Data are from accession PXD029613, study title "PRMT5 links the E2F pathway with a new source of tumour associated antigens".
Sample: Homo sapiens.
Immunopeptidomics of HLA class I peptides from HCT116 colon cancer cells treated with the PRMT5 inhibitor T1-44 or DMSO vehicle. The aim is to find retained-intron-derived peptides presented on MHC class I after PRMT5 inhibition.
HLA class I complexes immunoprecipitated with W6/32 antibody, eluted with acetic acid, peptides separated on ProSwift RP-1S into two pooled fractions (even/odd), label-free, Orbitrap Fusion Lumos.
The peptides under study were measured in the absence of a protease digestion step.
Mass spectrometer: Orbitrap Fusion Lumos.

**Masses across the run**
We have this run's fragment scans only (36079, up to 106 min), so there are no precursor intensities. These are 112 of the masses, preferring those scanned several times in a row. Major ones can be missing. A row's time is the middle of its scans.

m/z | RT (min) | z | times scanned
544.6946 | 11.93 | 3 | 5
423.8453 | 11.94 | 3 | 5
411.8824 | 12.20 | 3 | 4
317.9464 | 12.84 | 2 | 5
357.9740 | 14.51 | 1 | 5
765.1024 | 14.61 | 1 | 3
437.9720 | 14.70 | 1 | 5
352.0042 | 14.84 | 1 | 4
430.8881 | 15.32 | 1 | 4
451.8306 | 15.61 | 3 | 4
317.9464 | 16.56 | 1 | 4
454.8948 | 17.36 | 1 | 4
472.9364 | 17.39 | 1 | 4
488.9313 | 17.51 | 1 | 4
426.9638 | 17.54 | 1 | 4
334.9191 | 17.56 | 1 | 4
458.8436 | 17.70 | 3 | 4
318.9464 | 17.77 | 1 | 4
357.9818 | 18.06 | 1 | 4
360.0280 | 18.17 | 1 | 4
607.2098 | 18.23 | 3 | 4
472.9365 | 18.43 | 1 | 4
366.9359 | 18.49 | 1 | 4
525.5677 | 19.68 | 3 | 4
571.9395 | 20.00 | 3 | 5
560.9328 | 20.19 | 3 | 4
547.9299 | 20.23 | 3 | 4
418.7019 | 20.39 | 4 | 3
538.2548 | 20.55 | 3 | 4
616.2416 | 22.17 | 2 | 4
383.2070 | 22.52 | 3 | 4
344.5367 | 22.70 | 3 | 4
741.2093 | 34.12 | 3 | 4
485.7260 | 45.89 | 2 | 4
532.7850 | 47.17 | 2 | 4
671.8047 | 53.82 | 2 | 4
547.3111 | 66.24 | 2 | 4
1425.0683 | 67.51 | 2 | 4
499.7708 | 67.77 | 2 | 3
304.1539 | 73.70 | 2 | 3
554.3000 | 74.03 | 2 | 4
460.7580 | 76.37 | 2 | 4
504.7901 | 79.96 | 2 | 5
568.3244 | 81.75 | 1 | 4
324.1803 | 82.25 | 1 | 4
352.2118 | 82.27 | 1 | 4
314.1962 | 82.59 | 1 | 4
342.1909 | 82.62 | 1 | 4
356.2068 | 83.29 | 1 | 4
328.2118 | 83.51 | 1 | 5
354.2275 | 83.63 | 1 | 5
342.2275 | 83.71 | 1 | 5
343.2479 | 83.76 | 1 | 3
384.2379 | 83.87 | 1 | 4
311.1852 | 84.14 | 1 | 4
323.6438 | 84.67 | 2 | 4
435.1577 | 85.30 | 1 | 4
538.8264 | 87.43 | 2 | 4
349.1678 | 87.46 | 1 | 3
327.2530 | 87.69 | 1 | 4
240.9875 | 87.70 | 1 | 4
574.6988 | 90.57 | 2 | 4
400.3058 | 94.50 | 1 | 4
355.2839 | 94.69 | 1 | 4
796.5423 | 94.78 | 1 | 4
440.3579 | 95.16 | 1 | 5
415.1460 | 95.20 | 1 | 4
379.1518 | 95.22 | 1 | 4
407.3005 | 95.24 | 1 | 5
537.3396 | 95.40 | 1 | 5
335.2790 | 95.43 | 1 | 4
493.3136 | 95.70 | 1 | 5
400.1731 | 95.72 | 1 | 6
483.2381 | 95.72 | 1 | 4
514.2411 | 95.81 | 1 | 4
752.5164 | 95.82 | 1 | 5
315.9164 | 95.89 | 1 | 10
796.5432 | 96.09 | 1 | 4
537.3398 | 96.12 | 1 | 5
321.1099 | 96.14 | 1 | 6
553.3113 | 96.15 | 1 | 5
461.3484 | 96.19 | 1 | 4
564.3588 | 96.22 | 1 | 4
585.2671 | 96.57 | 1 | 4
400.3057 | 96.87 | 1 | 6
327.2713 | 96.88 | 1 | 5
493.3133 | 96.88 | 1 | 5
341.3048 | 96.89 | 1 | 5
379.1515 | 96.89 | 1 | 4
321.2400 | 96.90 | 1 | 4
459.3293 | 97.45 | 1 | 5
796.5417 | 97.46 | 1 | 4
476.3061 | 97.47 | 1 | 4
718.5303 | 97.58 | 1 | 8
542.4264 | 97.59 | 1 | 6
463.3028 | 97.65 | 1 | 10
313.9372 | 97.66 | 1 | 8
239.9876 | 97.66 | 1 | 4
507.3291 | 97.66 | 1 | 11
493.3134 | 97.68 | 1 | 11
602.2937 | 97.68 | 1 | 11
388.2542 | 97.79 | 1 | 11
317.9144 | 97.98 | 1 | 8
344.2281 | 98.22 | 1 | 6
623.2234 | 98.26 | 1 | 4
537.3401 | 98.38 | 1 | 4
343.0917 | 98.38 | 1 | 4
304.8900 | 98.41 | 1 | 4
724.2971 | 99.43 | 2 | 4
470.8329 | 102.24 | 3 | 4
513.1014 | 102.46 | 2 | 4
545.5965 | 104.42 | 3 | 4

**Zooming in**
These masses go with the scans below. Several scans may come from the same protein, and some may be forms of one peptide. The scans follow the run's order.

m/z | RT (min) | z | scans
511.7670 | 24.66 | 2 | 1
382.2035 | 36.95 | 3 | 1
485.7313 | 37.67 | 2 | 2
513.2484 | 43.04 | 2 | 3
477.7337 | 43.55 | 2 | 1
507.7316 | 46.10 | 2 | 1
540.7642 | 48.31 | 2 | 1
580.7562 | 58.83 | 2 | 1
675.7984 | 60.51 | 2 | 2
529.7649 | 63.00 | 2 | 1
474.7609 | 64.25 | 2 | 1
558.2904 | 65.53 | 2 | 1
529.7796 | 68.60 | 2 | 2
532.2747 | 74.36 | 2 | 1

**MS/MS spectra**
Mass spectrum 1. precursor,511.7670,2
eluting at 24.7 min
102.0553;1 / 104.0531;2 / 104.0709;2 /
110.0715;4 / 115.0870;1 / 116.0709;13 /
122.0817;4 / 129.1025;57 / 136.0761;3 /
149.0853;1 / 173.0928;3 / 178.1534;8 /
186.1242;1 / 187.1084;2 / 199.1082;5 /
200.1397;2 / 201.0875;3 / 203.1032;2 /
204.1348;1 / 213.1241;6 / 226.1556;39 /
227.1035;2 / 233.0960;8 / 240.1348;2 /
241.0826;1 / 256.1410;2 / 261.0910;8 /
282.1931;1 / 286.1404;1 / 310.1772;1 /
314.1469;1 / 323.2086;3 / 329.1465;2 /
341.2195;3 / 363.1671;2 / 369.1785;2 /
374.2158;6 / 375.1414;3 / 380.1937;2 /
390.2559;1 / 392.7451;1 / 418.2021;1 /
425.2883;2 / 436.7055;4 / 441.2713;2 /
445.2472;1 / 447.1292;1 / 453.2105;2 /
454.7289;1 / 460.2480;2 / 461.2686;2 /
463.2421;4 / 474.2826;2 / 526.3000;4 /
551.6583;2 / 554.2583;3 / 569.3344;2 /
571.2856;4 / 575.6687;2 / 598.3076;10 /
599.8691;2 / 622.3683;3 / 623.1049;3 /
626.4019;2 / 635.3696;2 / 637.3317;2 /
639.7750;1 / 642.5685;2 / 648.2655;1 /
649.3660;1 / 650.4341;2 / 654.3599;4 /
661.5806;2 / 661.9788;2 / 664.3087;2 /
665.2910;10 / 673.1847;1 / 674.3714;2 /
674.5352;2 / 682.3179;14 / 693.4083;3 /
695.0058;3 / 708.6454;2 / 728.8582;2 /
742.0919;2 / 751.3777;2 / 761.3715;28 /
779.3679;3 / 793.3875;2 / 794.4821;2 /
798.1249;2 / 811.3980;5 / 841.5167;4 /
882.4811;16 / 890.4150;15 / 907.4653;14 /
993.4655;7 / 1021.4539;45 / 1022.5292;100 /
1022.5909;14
Marked peaks: 116.0709 [y1], 341.2195 [y3], 526.3000 [y5], 654.3599 [y6], 241.0826 [b2], 369.1785 [b3], 554.2583 [b5], 682.3179 [b6], 779.3679 [b7], 907.4653 [b8], 226.1556 [y2-H2O], 323.2086 [y3-H2O], 637.3317 [y6-NH3], 664.3087 [b6-H2O], 665.2910 [b6-NH3], 751.3777 [a7], 1022.5292 [precursor], 102.0553 [imm(E)]
Assignment: [-17.0265]-QEKQGQPKP
Confidence: 99%

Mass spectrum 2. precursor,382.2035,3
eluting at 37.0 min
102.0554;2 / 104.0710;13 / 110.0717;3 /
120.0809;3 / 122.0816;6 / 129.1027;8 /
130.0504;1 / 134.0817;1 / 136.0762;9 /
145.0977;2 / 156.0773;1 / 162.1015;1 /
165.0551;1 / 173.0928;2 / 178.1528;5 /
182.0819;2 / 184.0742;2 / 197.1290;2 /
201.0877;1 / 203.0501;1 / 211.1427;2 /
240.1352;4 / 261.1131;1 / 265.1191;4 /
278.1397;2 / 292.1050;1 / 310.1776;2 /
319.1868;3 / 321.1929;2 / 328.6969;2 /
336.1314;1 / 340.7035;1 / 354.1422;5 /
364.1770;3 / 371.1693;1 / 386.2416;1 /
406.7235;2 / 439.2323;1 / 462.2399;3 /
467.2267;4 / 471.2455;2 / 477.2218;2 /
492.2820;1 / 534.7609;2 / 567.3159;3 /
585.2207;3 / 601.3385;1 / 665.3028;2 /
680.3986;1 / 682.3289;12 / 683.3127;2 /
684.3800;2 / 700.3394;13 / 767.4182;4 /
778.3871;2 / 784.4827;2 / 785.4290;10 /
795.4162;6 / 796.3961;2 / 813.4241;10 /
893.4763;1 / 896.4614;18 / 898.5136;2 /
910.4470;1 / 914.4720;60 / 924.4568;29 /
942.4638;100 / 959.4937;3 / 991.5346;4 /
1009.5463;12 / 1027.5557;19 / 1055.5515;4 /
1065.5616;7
Marked peaks: 700.3394 [b5], 813.4241 [b6], 942.4638 [b7], 1055.5515 [b8], 682.3289 [b5-H2O], 683.3127 [b5-NH3], 795.4162 [b6-H2O], 796.3961 [b6-NH3], 924.4568 [b7-H2O], 102.0554 [a1], 785.4290 [a6], 914.4720 [a7], 1027.5557 [a8]
Assignment: EERERLEIA
Confidence: 95%

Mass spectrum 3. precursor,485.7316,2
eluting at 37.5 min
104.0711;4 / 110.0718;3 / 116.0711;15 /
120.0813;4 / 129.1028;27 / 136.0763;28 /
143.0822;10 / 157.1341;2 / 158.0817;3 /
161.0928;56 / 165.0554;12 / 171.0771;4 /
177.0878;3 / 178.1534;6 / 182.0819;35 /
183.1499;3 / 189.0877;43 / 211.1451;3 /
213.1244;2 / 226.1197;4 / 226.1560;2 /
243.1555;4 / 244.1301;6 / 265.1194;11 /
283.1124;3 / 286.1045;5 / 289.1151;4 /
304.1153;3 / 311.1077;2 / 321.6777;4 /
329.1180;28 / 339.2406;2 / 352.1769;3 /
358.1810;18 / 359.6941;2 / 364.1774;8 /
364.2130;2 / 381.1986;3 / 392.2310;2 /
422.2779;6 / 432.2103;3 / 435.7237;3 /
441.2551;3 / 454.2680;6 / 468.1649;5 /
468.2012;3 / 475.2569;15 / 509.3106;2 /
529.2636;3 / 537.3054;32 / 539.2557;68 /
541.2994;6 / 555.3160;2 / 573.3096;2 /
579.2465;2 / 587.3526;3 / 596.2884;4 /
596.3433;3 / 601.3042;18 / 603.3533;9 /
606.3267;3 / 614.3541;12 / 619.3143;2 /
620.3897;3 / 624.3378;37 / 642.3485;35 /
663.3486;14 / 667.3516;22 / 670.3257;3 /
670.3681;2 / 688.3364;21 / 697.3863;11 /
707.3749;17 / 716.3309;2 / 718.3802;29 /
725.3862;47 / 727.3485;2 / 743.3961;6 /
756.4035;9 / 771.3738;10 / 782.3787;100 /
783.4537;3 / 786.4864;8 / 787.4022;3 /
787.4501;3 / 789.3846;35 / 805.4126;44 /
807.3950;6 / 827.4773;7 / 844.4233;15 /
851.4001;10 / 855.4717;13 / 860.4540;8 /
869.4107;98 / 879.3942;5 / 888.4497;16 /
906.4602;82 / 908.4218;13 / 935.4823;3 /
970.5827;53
Marked peaks: 182.0819 [y1], 329.1180 [y2], 539.2557 [y4], 667.3516 [y5], 782.3787 [y6], 869.4107 [y7], 189.0877 [b2], 304.1153 [b3], 432.2103 [b4], 529.2636 [b5], 642.3485 [b6], 321.6777 [b6²⁺], 789.3846 [b7], 265.1194 [y2-CH4SO], 311.1077 [y2-H2O], 475.2569 [y4-CH4SO], 603.3533 [y5-CH4SO], 718.3802 [y6-CH4SO], 805.4126 [y7-CH4SO], 851.4001 [y7-H2O], 171.0771 [b2-H2O], 286.1045 [b3-H2O], 624.3378 [b6-H2O], 725.3862 [b7-CH4SO], 771.3738 [b7-H2O], 161.0928 [a2], 614.3541 [a6], 183.1499 [int PL-CO], 211.1451 [int PL], 226.1560 [int KP], 244.1301 [int DK], 339.2406 [int KPL], 358.1810 [int PLM[+15.9949]], 454.2680 [int DKPL], 136.0763 [imm(Y)]
Assignment: TSDKPLM[+15.9949]Y
Confidence: 99%

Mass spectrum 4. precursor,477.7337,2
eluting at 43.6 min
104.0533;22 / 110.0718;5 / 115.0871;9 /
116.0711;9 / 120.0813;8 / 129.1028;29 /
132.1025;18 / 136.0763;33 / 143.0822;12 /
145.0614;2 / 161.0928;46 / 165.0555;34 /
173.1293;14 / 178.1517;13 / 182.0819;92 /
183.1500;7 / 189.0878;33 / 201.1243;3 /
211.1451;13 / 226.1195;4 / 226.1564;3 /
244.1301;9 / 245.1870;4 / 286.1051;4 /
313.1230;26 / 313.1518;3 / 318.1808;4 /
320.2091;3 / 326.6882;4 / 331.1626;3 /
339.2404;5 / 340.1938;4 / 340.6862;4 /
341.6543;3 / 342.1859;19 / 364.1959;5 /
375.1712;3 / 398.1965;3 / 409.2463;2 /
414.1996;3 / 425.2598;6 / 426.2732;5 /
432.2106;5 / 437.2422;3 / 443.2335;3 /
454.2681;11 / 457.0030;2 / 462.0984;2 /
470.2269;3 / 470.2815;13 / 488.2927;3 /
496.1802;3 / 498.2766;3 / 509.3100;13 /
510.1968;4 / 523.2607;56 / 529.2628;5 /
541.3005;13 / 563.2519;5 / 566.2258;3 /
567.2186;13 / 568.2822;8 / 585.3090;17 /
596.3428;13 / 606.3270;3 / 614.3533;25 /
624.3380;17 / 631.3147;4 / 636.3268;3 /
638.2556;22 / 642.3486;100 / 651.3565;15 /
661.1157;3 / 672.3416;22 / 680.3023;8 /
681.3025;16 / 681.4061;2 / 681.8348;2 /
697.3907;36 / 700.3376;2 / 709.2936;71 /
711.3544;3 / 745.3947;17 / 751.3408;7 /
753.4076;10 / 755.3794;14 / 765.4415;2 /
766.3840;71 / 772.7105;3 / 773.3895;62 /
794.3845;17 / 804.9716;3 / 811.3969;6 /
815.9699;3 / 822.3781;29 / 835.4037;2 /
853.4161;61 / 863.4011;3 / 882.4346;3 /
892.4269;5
Against scan 3, this peptide measures about 16.00 Da lighter. Recurring here: that scan's b2, b4, b5, b6 and y1. Moved by the same mass: scan 3's b7 to 773.3895, y2 to 313.1230, y4 to 523.2607, y5 to 651.3565, y6 to 766.3840.
Marked peaks: 182.0819 [y1], 313.1230 [y2], 523.2607 [y4], 651.3565 [y5], 766.3840 [y6], 853.4161 [y7], 189.0878 [b2], 432.2106 [b4], 529.2628 [b5], 642.3486 [b6], 773.3895 [b7], 835.4037 [y7-H2O], 286.1051 [b3-H2O], 414.1996 [b4-H2O], 624.3380 [b6-H2O], 755.3794 [b7-H2O], 161.0928 [a2], 614.3533 [a6], 745.3947 [a7], 183.1500 [int PL-CO], 211.1451 [int PL], 226.1564 [int KP], 244.1301 [int DK], 313.1518 [int SDK-H2O], 331.1626 [int SDK], 339.2404 [int KPL], 342.1859 [int PLM], 454.2681 [int DKPL], 470.2815 [int KPLM], 104.0533 [imm(M)], 136.0763 [imm(Y)]
Assignment: TSDKPLMY
Confidence: 99%

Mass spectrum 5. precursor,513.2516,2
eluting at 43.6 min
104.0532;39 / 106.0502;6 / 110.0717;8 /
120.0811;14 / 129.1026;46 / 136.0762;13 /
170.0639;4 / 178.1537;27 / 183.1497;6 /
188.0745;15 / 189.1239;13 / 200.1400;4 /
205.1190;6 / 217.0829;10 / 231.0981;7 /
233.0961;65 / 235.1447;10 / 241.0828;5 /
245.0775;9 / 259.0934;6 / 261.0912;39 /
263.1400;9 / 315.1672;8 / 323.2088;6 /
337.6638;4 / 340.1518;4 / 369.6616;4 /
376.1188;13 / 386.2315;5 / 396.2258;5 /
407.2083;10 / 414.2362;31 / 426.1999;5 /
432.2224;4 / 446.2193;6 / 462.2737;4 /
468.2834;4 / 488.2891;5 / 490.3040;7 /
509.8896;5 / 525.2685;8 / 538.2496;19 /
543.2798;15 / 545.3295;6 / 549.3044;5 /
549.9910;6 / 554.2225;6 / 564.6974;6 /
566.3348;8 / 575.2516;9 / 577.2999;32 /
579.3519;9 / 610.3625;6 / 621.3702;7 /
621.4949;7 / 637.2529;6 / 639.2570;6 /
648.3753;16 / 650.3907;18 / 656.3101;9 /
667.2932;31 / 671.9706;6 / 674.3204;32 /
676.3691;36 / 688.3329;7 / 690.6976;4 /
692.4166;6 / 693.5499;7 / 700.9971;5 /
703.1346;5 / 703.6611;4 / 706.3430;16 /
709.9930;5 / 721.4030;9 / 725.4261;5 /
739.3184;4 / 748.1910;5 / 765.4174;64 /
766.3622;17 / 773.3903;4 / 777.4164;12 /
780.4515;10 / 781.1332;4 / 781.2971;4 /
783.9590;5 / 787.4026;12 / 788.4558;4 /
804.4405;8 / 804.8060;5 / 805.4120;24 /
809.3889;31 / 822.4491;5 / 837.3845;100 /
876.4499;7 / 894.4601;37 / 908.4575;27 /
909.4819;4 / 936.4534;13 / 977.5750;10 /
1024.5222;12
Marked peaks: 189.1239 [y2], 579.3519 [y5], 650.3907 [y6], 765.4174 [y7], 894.4601 [y8], 261.0912 [b2], 376.1188 [b3], 575.2516 [b5], 674.3204 [b6], 337.6638 [b6²⁺], 837.3845 [b7], 936.4534 [b8], 876.4499 [y8-H2O], 656.3101 [b6-H2O], 233.0961 [a2], 809.3889 [a7], 908.4575 [a8], 315.1672 [int DAK], 414.2362 [int DAKV], 462.2737 [int AKVY], 490.3040 [int KVYV], 104.0532 [imm(M)], 136.0762 [imm(Y)]
Assignment: MEDAKVYVA
Confidence: 99%

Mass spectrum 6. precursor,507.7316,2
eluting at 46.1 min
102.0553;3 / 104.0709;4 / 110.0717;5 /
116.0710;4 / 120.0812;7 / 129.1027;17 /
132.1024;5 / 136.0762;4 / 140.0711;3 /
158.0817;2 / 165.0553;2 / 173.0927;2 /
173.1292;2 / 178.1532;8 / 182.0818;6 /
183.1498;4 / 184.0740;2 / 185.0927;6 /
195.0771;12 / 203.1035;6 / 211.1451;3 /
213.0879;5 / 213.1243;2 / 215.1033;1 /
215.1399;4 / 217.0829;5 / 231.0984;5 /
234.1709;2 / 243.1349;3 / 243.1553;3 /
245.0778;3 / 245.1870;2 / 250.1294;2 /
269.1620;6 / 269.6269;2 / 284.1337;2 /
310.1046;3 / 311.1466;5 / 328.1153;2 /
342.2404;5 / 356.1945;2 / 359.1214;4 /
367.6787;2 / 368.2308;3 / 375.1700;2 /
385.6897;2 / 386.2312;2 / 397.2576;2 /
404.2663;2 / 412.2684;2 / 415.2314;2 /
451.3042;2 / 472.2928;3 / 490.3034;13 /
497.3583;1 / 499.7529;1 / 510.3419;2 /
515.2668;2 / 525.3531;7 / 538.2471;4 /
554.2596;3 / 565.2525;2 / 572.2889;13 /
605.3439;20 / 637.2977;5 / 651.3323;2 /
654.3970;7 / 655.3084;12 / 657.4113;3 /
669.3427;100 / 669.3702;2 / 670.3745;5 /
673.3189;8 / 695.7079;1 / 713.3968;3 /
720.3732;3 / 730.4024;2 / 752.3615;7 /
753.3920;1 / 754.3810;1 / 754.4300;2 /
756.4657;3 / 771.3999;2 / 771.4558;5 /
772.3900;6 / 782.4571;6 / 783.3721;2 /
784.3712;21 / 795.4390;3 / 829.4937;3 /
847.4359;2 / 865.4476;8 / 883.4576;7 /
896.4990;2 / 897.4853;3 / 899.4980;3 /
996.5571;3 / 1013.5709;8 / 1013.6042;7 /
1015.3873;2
Marked peaks: 132.1024 [y1], 269.1620 [y2], 368.2308 [y3], 515.2668 [y4], 572.2889 [y5], 669.3427 [y6], 784.3712 [y7], 231.0984 [b2], 605.3439 [y6-CH4SO], 720.3732 [y7-CH4SO], 213.0879 [b2-H2O], 328.1153 [b3-H2O], 102.0553 [a1], 203.1035 [a2], 538.2471 [int PGM[+15.9949]VH], 110.0717 [imm(H)]
Assignment: ETDPGM[+15.9949]VHL
Confidence: 99%
Looks chimeric with: DENFILKH, charge 2, m/z 508.26; its peaks: 245.0778 [b2], 359.1214 [b3], 397.2576 [y3], 510.3419 [y4], 657.4113 [y5], 771.4558 [y6]

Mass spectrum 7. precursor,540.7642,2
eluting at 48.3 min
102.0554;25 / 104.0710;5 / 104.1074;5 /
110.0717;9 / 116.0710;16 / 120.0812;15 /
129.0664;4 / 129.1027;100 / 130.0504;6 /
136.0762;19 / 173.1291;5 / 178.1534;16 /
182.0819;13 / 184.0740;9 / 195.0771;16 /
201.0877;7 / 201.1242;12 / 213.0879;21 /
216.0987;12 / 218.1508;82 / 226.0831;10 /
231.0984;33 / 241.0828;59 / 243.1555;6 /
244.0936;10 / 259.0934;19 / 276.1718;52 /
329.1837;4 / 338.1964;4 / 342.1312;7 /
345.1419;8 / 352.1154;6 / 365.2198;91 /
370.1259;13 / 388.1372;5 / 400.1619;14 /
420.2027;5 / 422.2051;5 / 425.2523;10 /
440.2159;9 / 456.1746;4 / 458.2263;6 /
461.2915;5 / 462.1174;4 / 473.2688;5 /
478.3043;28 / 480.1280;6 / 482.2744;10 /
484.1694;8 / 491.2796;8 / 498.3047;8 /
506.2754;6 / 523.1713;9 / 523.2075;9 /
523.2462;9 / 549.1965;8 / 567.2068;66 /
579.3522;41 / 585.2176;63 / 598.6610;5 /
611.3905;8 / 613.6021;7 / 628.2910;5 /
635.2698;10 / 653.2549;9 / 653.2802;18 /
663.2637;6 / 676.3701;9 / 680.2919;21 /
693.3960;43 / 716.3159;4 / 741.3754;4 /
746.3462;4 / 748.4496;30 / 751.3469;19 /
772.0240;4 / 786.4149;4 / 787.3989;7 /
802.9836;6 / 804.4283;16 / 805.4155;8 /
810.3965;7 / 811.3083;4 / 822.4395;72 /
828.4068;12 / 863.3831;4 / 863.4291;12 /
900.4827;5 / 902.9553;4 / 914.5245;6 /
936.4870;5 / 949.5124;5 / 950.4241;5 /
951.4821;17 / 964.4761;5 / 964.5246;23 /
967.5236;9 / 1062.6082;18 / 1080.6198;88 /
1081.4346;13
Marked peaks: 218.1508 [y2], 365.2198 [y3], 478.3043 [y4], 579.3522 [y5], 693.3960 [y6], 822.4395 [y7], 951.4821 [y8], 259.0934 [b2], 388.1372 [b3], 716.3159 [b6], 863.3831 [b7], 201.1242 [y2-NH3], 676.3701 [y6-NH3], 338.1964 [y6-H2O²⁺], 804.4283 [y7-H2O], 805.4155 [y7-NH3], 241.0828 [b2-H2O], 370.1259 [b3-H2O], 484.1694 [b4-H2O], 585.2176 [b5-H2O], 102.0554 [a1], 231.0984 [a2], 216.0987 [int NT], 226.0831 [int EN-H2O], 244.0936 [int EN], 276.1718 [int FK], 329.1837 [int NTI], 345.1419 [int ENT], 458.2263 [int ENTI], 120.0812 [imm(F)]
Assignment: EEENTIFKA
Confidence: 99%

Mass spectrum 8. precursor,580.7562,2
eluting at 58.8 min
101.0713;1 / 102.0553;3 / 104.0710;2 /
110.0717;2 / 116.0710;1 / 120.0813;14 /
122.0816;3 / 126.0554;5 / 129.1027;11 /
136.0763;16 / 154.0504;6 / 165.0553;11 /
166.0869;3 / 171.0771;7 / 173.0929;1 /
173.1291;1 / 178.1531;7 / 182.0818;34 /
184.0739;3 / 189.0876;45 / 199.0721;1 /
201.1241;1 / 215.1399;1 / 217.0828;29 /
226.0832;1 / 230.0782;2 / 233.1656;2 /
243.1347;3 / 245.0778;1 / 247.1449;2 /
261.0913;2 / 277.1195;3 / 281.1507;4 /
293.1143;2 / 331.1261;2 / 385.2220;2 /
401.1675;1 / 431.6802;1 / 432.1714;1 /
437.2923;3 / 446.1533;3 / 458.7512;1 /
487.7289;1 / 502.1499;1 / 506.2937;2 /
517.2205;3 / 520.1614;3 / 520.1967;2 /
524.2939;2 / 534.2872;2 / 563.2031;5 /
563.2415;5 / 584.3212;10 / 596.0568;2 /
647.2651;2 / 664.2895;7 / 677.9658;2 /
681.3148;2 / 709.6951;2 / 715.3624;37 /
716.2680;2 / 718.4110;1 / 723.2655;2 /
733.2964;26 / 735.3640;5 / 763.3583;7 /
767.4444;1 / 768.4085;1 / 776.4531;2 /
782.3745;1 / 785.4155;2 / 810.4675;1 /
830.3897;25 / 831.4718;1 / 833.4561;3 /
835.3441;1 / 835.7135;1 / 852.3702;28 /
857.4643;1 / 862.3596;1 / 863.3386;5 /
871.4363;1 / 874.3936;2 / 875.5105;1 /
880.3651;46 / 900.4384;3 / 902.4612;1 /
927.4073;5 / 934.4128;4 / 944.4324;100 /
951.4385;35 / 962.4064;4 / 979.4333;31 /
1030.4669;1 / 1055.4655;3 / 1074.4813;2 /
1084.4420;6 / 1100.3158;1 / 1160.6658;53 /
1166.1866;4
Marked peaks: 182.0818 [y1], 281.1507 [y2], 584.3212 [y4], 715.3624 [y5], 830.3897 [y6], 944.4324 [y7], 217.0828 [b2], 331.1261 [b3], 446.1533 [b4], 733.2964 [b6], 880.3651 [b7], 979.4333 [b8], 927.4073 [y7-NH3], 1055.4655 [y8-H2O], 199.0721 [b2-H2O], 716.2680 [b6-NH3], 862.3596 [b7-H2O], 863.3386 [b7-NH3], 431.6802 [b7-H2O²⁺], 432.1714 [b7-NH3²⁺], 962.4064 [b8-NH3], 189.0876 [a2], 852.3702 [a7], 951.4385 [a8], 230.0782 [int ND], 247.1449 [int FV], 517.2205 [int NDMR], 534.2872 [int MRFV], 102.0553 [imm(E)], 120.0813 [imm(F)], 136.0763 [imm(Y)]
Assignment: SENDMRFVY
Confidence: 99%

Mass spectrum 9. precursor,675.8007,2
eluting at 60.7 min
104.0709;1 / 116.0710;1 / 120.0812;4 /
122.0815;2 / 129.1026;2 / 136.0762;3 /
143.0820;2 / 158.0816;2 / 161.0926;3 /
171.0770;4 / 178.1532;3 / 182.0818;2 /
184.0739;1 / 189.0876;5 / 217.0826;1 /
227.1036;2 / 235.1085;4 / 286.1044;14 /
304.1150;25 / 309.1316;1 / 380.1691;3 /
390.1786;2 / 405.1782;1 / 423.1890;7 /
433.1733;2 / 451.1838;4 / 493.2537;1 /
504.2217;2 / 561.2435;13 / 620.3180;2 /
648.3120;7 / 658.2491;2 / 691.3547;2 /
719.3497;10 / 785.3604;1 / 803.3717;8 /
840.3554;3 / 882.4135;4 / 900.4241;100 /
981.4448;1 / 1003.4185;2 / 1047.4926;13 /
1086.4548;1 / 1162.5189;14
Marked peaks: 182.0818 [y1], 390.1786 [y3], 504.2217 [y5], 561.2435 [y6], 803.3717 [y8], 900.4241 [y9], 1047.4926 [y10], 1162.5189 [y11], 189.0876 [b2], 304.1150 [b3], 451.1838 [b4], 235.1085 [y2-H2O], 785.3604 [y8-H2O], 882.4135 [y9-H2O], 171.0770 [b2-H2O], 286.1044 [b3-H2O], 433.1733 [b4-H2O], 161.0926 [a2], 423.1890 [a4], 217.0826 [int TD], 227.1036 [int PE], 309.1316 [int GGGH], 120.0812 [imm(F)], 136.0762 [imm(Y)]
Assignment: STDFPELGGGHAY
Confidence: 99%

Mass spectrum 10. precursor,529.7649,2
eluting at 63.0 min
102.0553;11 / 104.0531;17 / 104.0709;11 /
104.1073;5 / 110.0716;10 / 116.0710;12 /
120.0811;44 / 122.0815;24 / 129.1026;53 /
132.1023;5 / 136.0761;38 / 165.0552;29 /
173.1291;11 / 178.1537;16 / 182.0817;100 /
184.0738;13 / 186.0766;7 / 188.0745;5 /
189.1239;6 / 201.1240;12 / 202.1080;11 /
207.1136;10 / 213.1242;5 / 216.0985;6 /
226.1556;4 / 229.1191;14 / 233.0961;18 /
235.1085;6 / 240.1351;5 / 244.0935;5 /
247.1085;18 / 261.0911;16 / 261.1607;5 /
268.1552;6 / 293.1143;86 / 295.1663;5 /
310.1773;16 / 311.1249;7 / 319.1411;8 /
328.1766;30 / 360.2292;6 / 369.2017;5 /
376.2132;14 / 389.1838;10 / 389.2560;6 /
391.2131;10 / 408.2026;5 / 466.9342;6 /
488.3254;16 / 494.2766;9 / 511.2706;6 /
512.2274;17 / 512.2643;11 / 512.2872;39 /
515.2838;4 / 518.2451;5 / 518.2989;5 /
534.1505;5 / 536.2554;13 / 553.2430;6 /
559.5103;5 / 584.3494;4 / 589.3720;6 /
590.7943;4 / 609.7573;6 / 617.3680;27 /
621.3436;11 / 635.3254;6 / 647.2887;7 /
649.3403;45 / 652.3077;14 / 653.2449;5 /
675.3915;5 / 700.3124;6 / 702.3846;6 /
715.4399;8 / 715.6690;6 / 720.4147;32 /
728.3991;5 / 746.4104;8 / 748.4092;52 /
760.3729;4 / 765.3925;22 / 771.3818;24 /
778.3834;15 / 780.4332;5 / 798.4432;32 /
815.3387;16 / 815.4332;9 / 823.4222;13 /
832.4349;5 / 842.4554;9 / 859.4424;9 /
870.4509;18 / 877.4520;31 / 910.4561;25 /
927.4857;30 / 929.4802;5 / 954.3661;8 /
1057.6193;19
Marked peaks: 182.0817 [y1], 311.1249 [y2], 798.4432 [y6], 927.4857 [y7], 261.0911 [b2], 389.1838 [b3], 536.2554 [b4], 649.3403 [b5], 748.4092 [b6], 877.4520 [b7], 293.1143 [y2-H2O], 780.4332 [y6-H2O], 391.2131 [y6-NH3²⁺], 910.4561 [y7-NH3], 518.2451 [b4-H2O], 859.4424 [b7-H2O], 233.0961 [a2], 621.3436 [a5], 720.4147 [a6], 201.1240 [int VE-CO], 229.1191 [int VE], 261.1607 [int FL], 360.2292 [int FLV], 389.2560 [int KFL], 488.3254 [int KFLV], 518.2989 [int EKFL], 102.0553 [imm(E)], 104.0531 [imm(M)], 120.0811 [imm(F)], 136.0761 [imm(Y)]
Assignment: MEKFLVEY
Confidence: 99%

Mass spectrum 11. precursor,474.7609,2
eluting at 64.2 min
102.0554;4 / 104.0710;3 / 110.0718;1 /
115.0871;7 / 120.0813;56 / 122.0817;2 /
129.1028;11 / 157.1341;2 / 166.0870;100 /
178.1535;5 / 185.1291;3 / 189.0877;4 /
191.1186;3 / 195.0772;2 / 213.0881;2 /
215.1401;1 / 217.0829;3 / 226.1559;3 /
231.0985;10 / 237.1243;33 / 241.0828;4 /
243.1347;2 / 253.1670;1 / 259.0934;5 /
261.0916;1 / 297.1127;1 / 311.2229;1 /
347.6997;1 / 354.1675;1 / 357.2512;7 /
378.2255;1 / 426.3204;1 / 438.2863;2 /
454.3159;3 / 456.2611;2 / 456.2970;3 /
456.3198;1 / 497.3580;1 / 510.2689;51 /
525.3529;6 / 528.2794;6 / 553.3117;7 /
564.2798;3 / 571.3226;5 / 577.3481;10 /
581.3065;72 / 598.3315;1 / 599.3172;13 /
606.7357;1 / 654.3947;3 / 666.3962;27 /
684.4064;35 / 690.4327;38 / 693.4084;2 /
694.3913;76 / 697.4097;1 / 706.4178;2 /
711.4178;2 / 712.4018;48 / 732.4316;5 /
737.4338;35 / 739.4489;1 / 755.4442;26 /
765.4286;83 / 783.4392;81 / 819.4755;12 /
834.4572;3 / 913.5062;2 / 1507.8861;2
Marked peaks: 166.0870 [y1], 237.1243 [y2], 577.3481 [y5], 690.4327 [y6], 819.4755 [y7], 259.0934 [b2], 528.2794 [b4], 599.3172 [b5], 712.4018 [b6], 783.4392 [b7], 241.0828 [b2-H2O], 354.1675 [b3-H2O], 510.2689 [b4-H2O], 581.3065 [b5-H2O], 694.3913 [b6-H2O], 347.6997 [b6-H2O²⁺], 765.4286 [b7-H2O], 102.0554 [a1], 231.0985 [a2], 571.3226 [a5], 684.4064 [a6], 755.4442 [a7], 157.1341 [int AL-CO], 185.1291 [int AL], 215.1401 [int EL-CO], 243.1347 [int EL], 454.3159 [int LRAL], 120.0813 [imm(F)]
Assignment: EELRALAF
Confidence: 99%

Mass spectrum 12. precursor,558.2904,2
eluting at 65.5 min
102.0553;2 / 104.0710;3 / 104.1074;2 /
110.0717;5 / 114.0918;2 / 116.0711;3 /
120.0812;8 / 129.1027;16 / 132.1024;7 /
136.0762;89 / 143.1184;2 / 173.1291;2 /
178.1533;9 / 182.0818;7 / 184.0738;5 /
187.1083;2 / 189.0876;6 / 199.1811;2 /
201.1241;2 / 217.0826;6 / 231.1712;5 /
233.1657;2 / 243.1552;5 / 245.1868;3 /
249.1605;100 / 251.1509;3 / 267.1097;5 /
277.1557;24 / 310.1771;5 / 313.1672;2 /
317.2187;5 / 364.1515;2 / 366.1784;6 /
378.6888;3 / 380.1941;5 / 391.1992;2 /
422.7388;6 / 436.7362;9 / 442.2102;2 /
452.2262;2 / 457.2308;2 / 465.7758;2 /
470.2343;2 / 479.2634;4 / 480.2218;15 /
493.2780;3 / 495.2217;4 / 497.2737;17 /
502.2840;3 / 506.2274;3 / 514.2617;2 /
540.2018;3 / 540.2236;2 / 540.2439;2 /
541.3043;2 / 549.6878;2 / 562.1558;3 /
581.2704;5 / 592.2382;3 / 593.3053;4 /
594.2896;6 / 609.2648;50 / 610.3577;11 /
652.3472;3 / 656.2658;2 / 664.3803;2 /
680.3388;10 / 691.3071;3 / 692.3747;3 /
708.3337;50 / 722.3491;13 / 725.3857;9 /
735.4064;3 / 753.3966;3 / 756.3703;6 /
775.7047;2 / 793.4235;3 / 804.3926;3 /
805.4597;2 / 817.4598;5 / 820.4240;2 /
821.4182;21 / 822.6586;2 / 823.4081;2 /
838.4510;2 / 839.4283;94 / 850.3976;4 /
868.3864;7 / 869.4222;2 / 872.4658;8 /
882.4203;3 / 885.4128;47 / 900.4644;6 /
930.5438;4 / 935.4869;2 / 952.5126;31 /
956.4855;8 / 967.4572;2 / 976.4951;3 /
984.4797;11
Marked peaks: 132.1024 [y1], 231.1712 [y2], 497.2737 [y4], 610.3577 [y5], 725.3857 [y6], 839.4283 [y7], 952.5126 [y8], 277.1557 [b2], 391.1992 [b3], 506.2274 [b4], 756.3703 [b6], 378.6888 [b6²⁺], 885.4128 [b7], 984.4797 [b8], 114.0918 [y1-H2O], 479.2634 [y4-H2O], 821.4182 [y7-H2O], 935.4869 [y8-NH3], 868.3864 [b7-NH3], 967.4572 [b8-NH3], 249.1605 [a2], 956.4855 [a8], 251.1509 [int LH], 267.1097 [int HE], 366.1784 [int DLH], 380.1941 [int LHE], 480.2218 [int NDLH], 495.2217 [int DLHE], 102.0553 [imm(E)], 110.0717 [imm(H)], 136.0762 [imm(Y)]
Assignment: YLNDLHEVL
Confidence: 99%

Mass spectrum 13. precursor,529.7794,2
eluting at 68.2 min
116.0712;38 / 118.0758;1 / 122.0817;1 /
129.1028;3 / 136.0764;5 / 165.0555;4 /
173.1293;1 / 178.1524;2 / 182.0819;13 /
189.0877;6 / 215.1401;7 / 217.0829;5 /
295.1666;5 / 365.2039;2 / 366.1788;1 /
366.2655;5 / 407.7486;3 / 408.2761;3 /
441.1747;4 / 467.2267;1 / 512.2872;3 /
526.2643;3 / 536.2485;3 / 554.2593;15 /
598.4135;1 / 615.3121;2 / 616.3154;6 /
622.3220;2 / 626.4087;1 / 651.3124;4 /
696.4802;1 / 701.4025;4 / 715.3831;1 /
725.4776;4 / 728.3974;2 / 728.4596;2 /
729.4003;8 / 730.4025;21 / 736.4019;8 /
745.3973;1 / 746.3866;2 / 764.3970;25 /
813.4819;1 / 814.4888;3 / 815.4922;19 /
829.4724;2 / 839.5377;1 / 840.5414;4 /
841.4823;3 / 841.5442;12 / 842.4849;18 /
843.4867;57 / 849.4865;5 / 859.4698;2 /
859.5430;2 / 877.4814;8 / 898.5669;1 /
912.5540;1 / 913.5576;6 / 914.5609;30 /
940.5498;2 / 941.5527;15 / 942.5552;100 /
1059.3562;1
Marked peaks: 182.0819 [y1], 295.1666 [y2], 189.0877 [b2], 441.1747 [b4], 554.2593 [b5], 651.3124 [b6], 764.3970 [b7], 877.4814 [b8], 536.2485 [b5-H2O], 746.3866 [b7-H2O], 859.4698 [b8-H2O], 526.2643 [a5], 736.4019 [a7], 849.4865 [a8], 136.0764 [imm(Y)]
Assignment: STDHIPILY
Confidence: 90%
Looks chimeric with: SELERLIVP, charge 2, m/z 528.31; its peaks: 116.0712 [y1], 215.1401 [y2], 217.0829 [b2], 615.3121 [b5], 728.3974 [b6], 839.5377 [y7], 841.4823 [b7], 940.5498 [b8]

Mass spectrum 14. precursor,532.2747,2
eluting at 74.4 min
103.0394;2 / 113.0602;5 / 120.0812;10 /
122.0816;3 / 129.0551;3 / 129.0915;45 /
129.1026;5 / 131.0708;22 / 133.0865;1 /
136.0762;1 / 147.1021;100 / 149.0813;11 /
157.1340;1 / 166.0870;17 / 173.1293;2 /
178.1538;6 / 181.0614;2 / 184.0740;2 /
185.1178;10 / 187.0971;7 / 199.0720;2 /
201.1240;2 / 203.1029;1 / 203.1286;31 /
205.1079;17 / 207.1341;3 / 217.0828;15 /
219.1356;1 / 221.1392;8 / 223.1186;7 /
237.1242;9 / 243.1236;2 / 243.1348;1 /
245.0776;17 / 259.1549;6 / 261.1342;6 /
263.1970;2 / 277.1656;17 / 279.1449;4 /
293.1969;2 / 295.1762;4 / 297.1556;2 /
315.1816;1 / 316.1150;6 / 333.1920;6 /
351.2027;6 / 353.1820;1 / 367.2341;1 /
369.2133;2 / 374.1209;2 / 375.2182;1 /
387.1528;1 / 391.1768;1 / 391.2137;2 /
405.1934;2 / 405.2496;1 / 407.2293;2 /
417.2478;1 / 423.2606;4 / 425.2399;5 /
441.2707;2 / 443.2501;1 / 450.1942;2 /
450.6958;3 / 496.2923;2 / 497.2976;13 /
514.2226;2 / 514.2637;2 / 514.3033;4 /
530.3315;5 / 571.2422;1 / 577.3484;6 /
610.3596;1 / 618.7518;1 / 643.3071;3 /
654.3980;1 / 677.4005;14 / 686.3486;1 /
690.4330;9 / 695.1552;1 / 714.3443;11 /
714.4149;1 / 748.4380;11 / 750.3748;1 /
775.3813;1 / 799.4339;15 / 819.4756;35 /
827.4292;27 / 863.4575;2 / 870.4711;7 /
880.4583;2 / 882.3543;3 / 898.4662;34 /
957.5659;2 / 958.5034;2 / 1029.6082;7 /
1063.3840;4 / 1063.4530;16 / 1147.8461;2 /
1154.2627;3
Relative to scan 11, this peptide measures about 115.03 Da heavier. Shared peaks include scan 11's y1, y2, y5, y6 and y7. Shifted by that mass: scan 11's b2 to 374.1209 (b3 here), b4 to 643.3071 (b5 here), b5 to 714.3443 (b6 here), b6 to 827.4292 (b7 here), b7 to 898.4662 (b8 here).
Marked peaks: 166.0870 [y1], 237.1242 [y2], 577.3484 [y5], 690.4330 [y6], 819.4756 [y7], 245.0776 [b2], 374.1209 [b3], 643.3071 [b5], 714.3443 [b6], 827.4292 [b7], 898.4662 [b8], 880.4583 [b8-H2O], 217.0828 [a2], 686.3486 [a6], 799.4339 [a7], 870.4711 [a8], 120.0812 [imm(F)]
Assignment: DEELRALAF
Confidence: 99%

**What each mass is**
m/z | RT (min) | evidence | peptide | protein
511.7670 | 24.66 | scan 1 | [-17.0265]-QEKQGQPKP | ZFHX3
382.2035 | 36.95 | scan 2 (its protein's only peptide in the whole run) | EERERLEIA | SAFB (rests on one peptide)
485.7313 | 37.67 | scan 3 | TSDKPLM[+15.9949]Y | UBN2
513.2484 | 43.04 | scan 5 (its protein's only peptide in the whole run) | MEDAKVYVA | TXNDC5 (rests on one peptide)
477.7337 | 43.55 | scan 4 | TSDKPLMY | UBN2
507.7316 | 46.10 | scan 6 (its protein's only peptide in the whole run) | ETDPGM[+15.9949]VHL | CNOT2 (rests on one peptide)
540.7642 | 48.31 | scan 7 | EEENTIFKA | IRF6
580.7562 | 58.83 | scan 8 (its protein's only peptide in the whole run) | SENDMRFVY | PGGT1B (rests on one peptide)
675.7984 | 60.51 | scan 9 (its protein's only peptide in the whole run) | STDFPELGGGHAY | ROR2 (rests on one peptide)
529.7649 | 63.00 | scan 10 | MEKFLVEY | HAT1
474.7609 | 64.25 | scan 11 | EELRALAF | FRYL
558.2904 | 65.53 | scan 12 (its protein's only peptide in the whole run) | YLNDLHEVL | CCNE1 (rests on one peptide)
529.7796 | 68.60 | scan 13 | STDHIPILY | GFPT1
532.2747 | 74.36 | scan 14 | DEELRALAF | FRYL

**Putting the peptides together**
- Scans 11 and 14: 2 peptides of Protein furry homolog-like (FRYL, O94915). These scans cover residues 589-597 of its 3013 residues.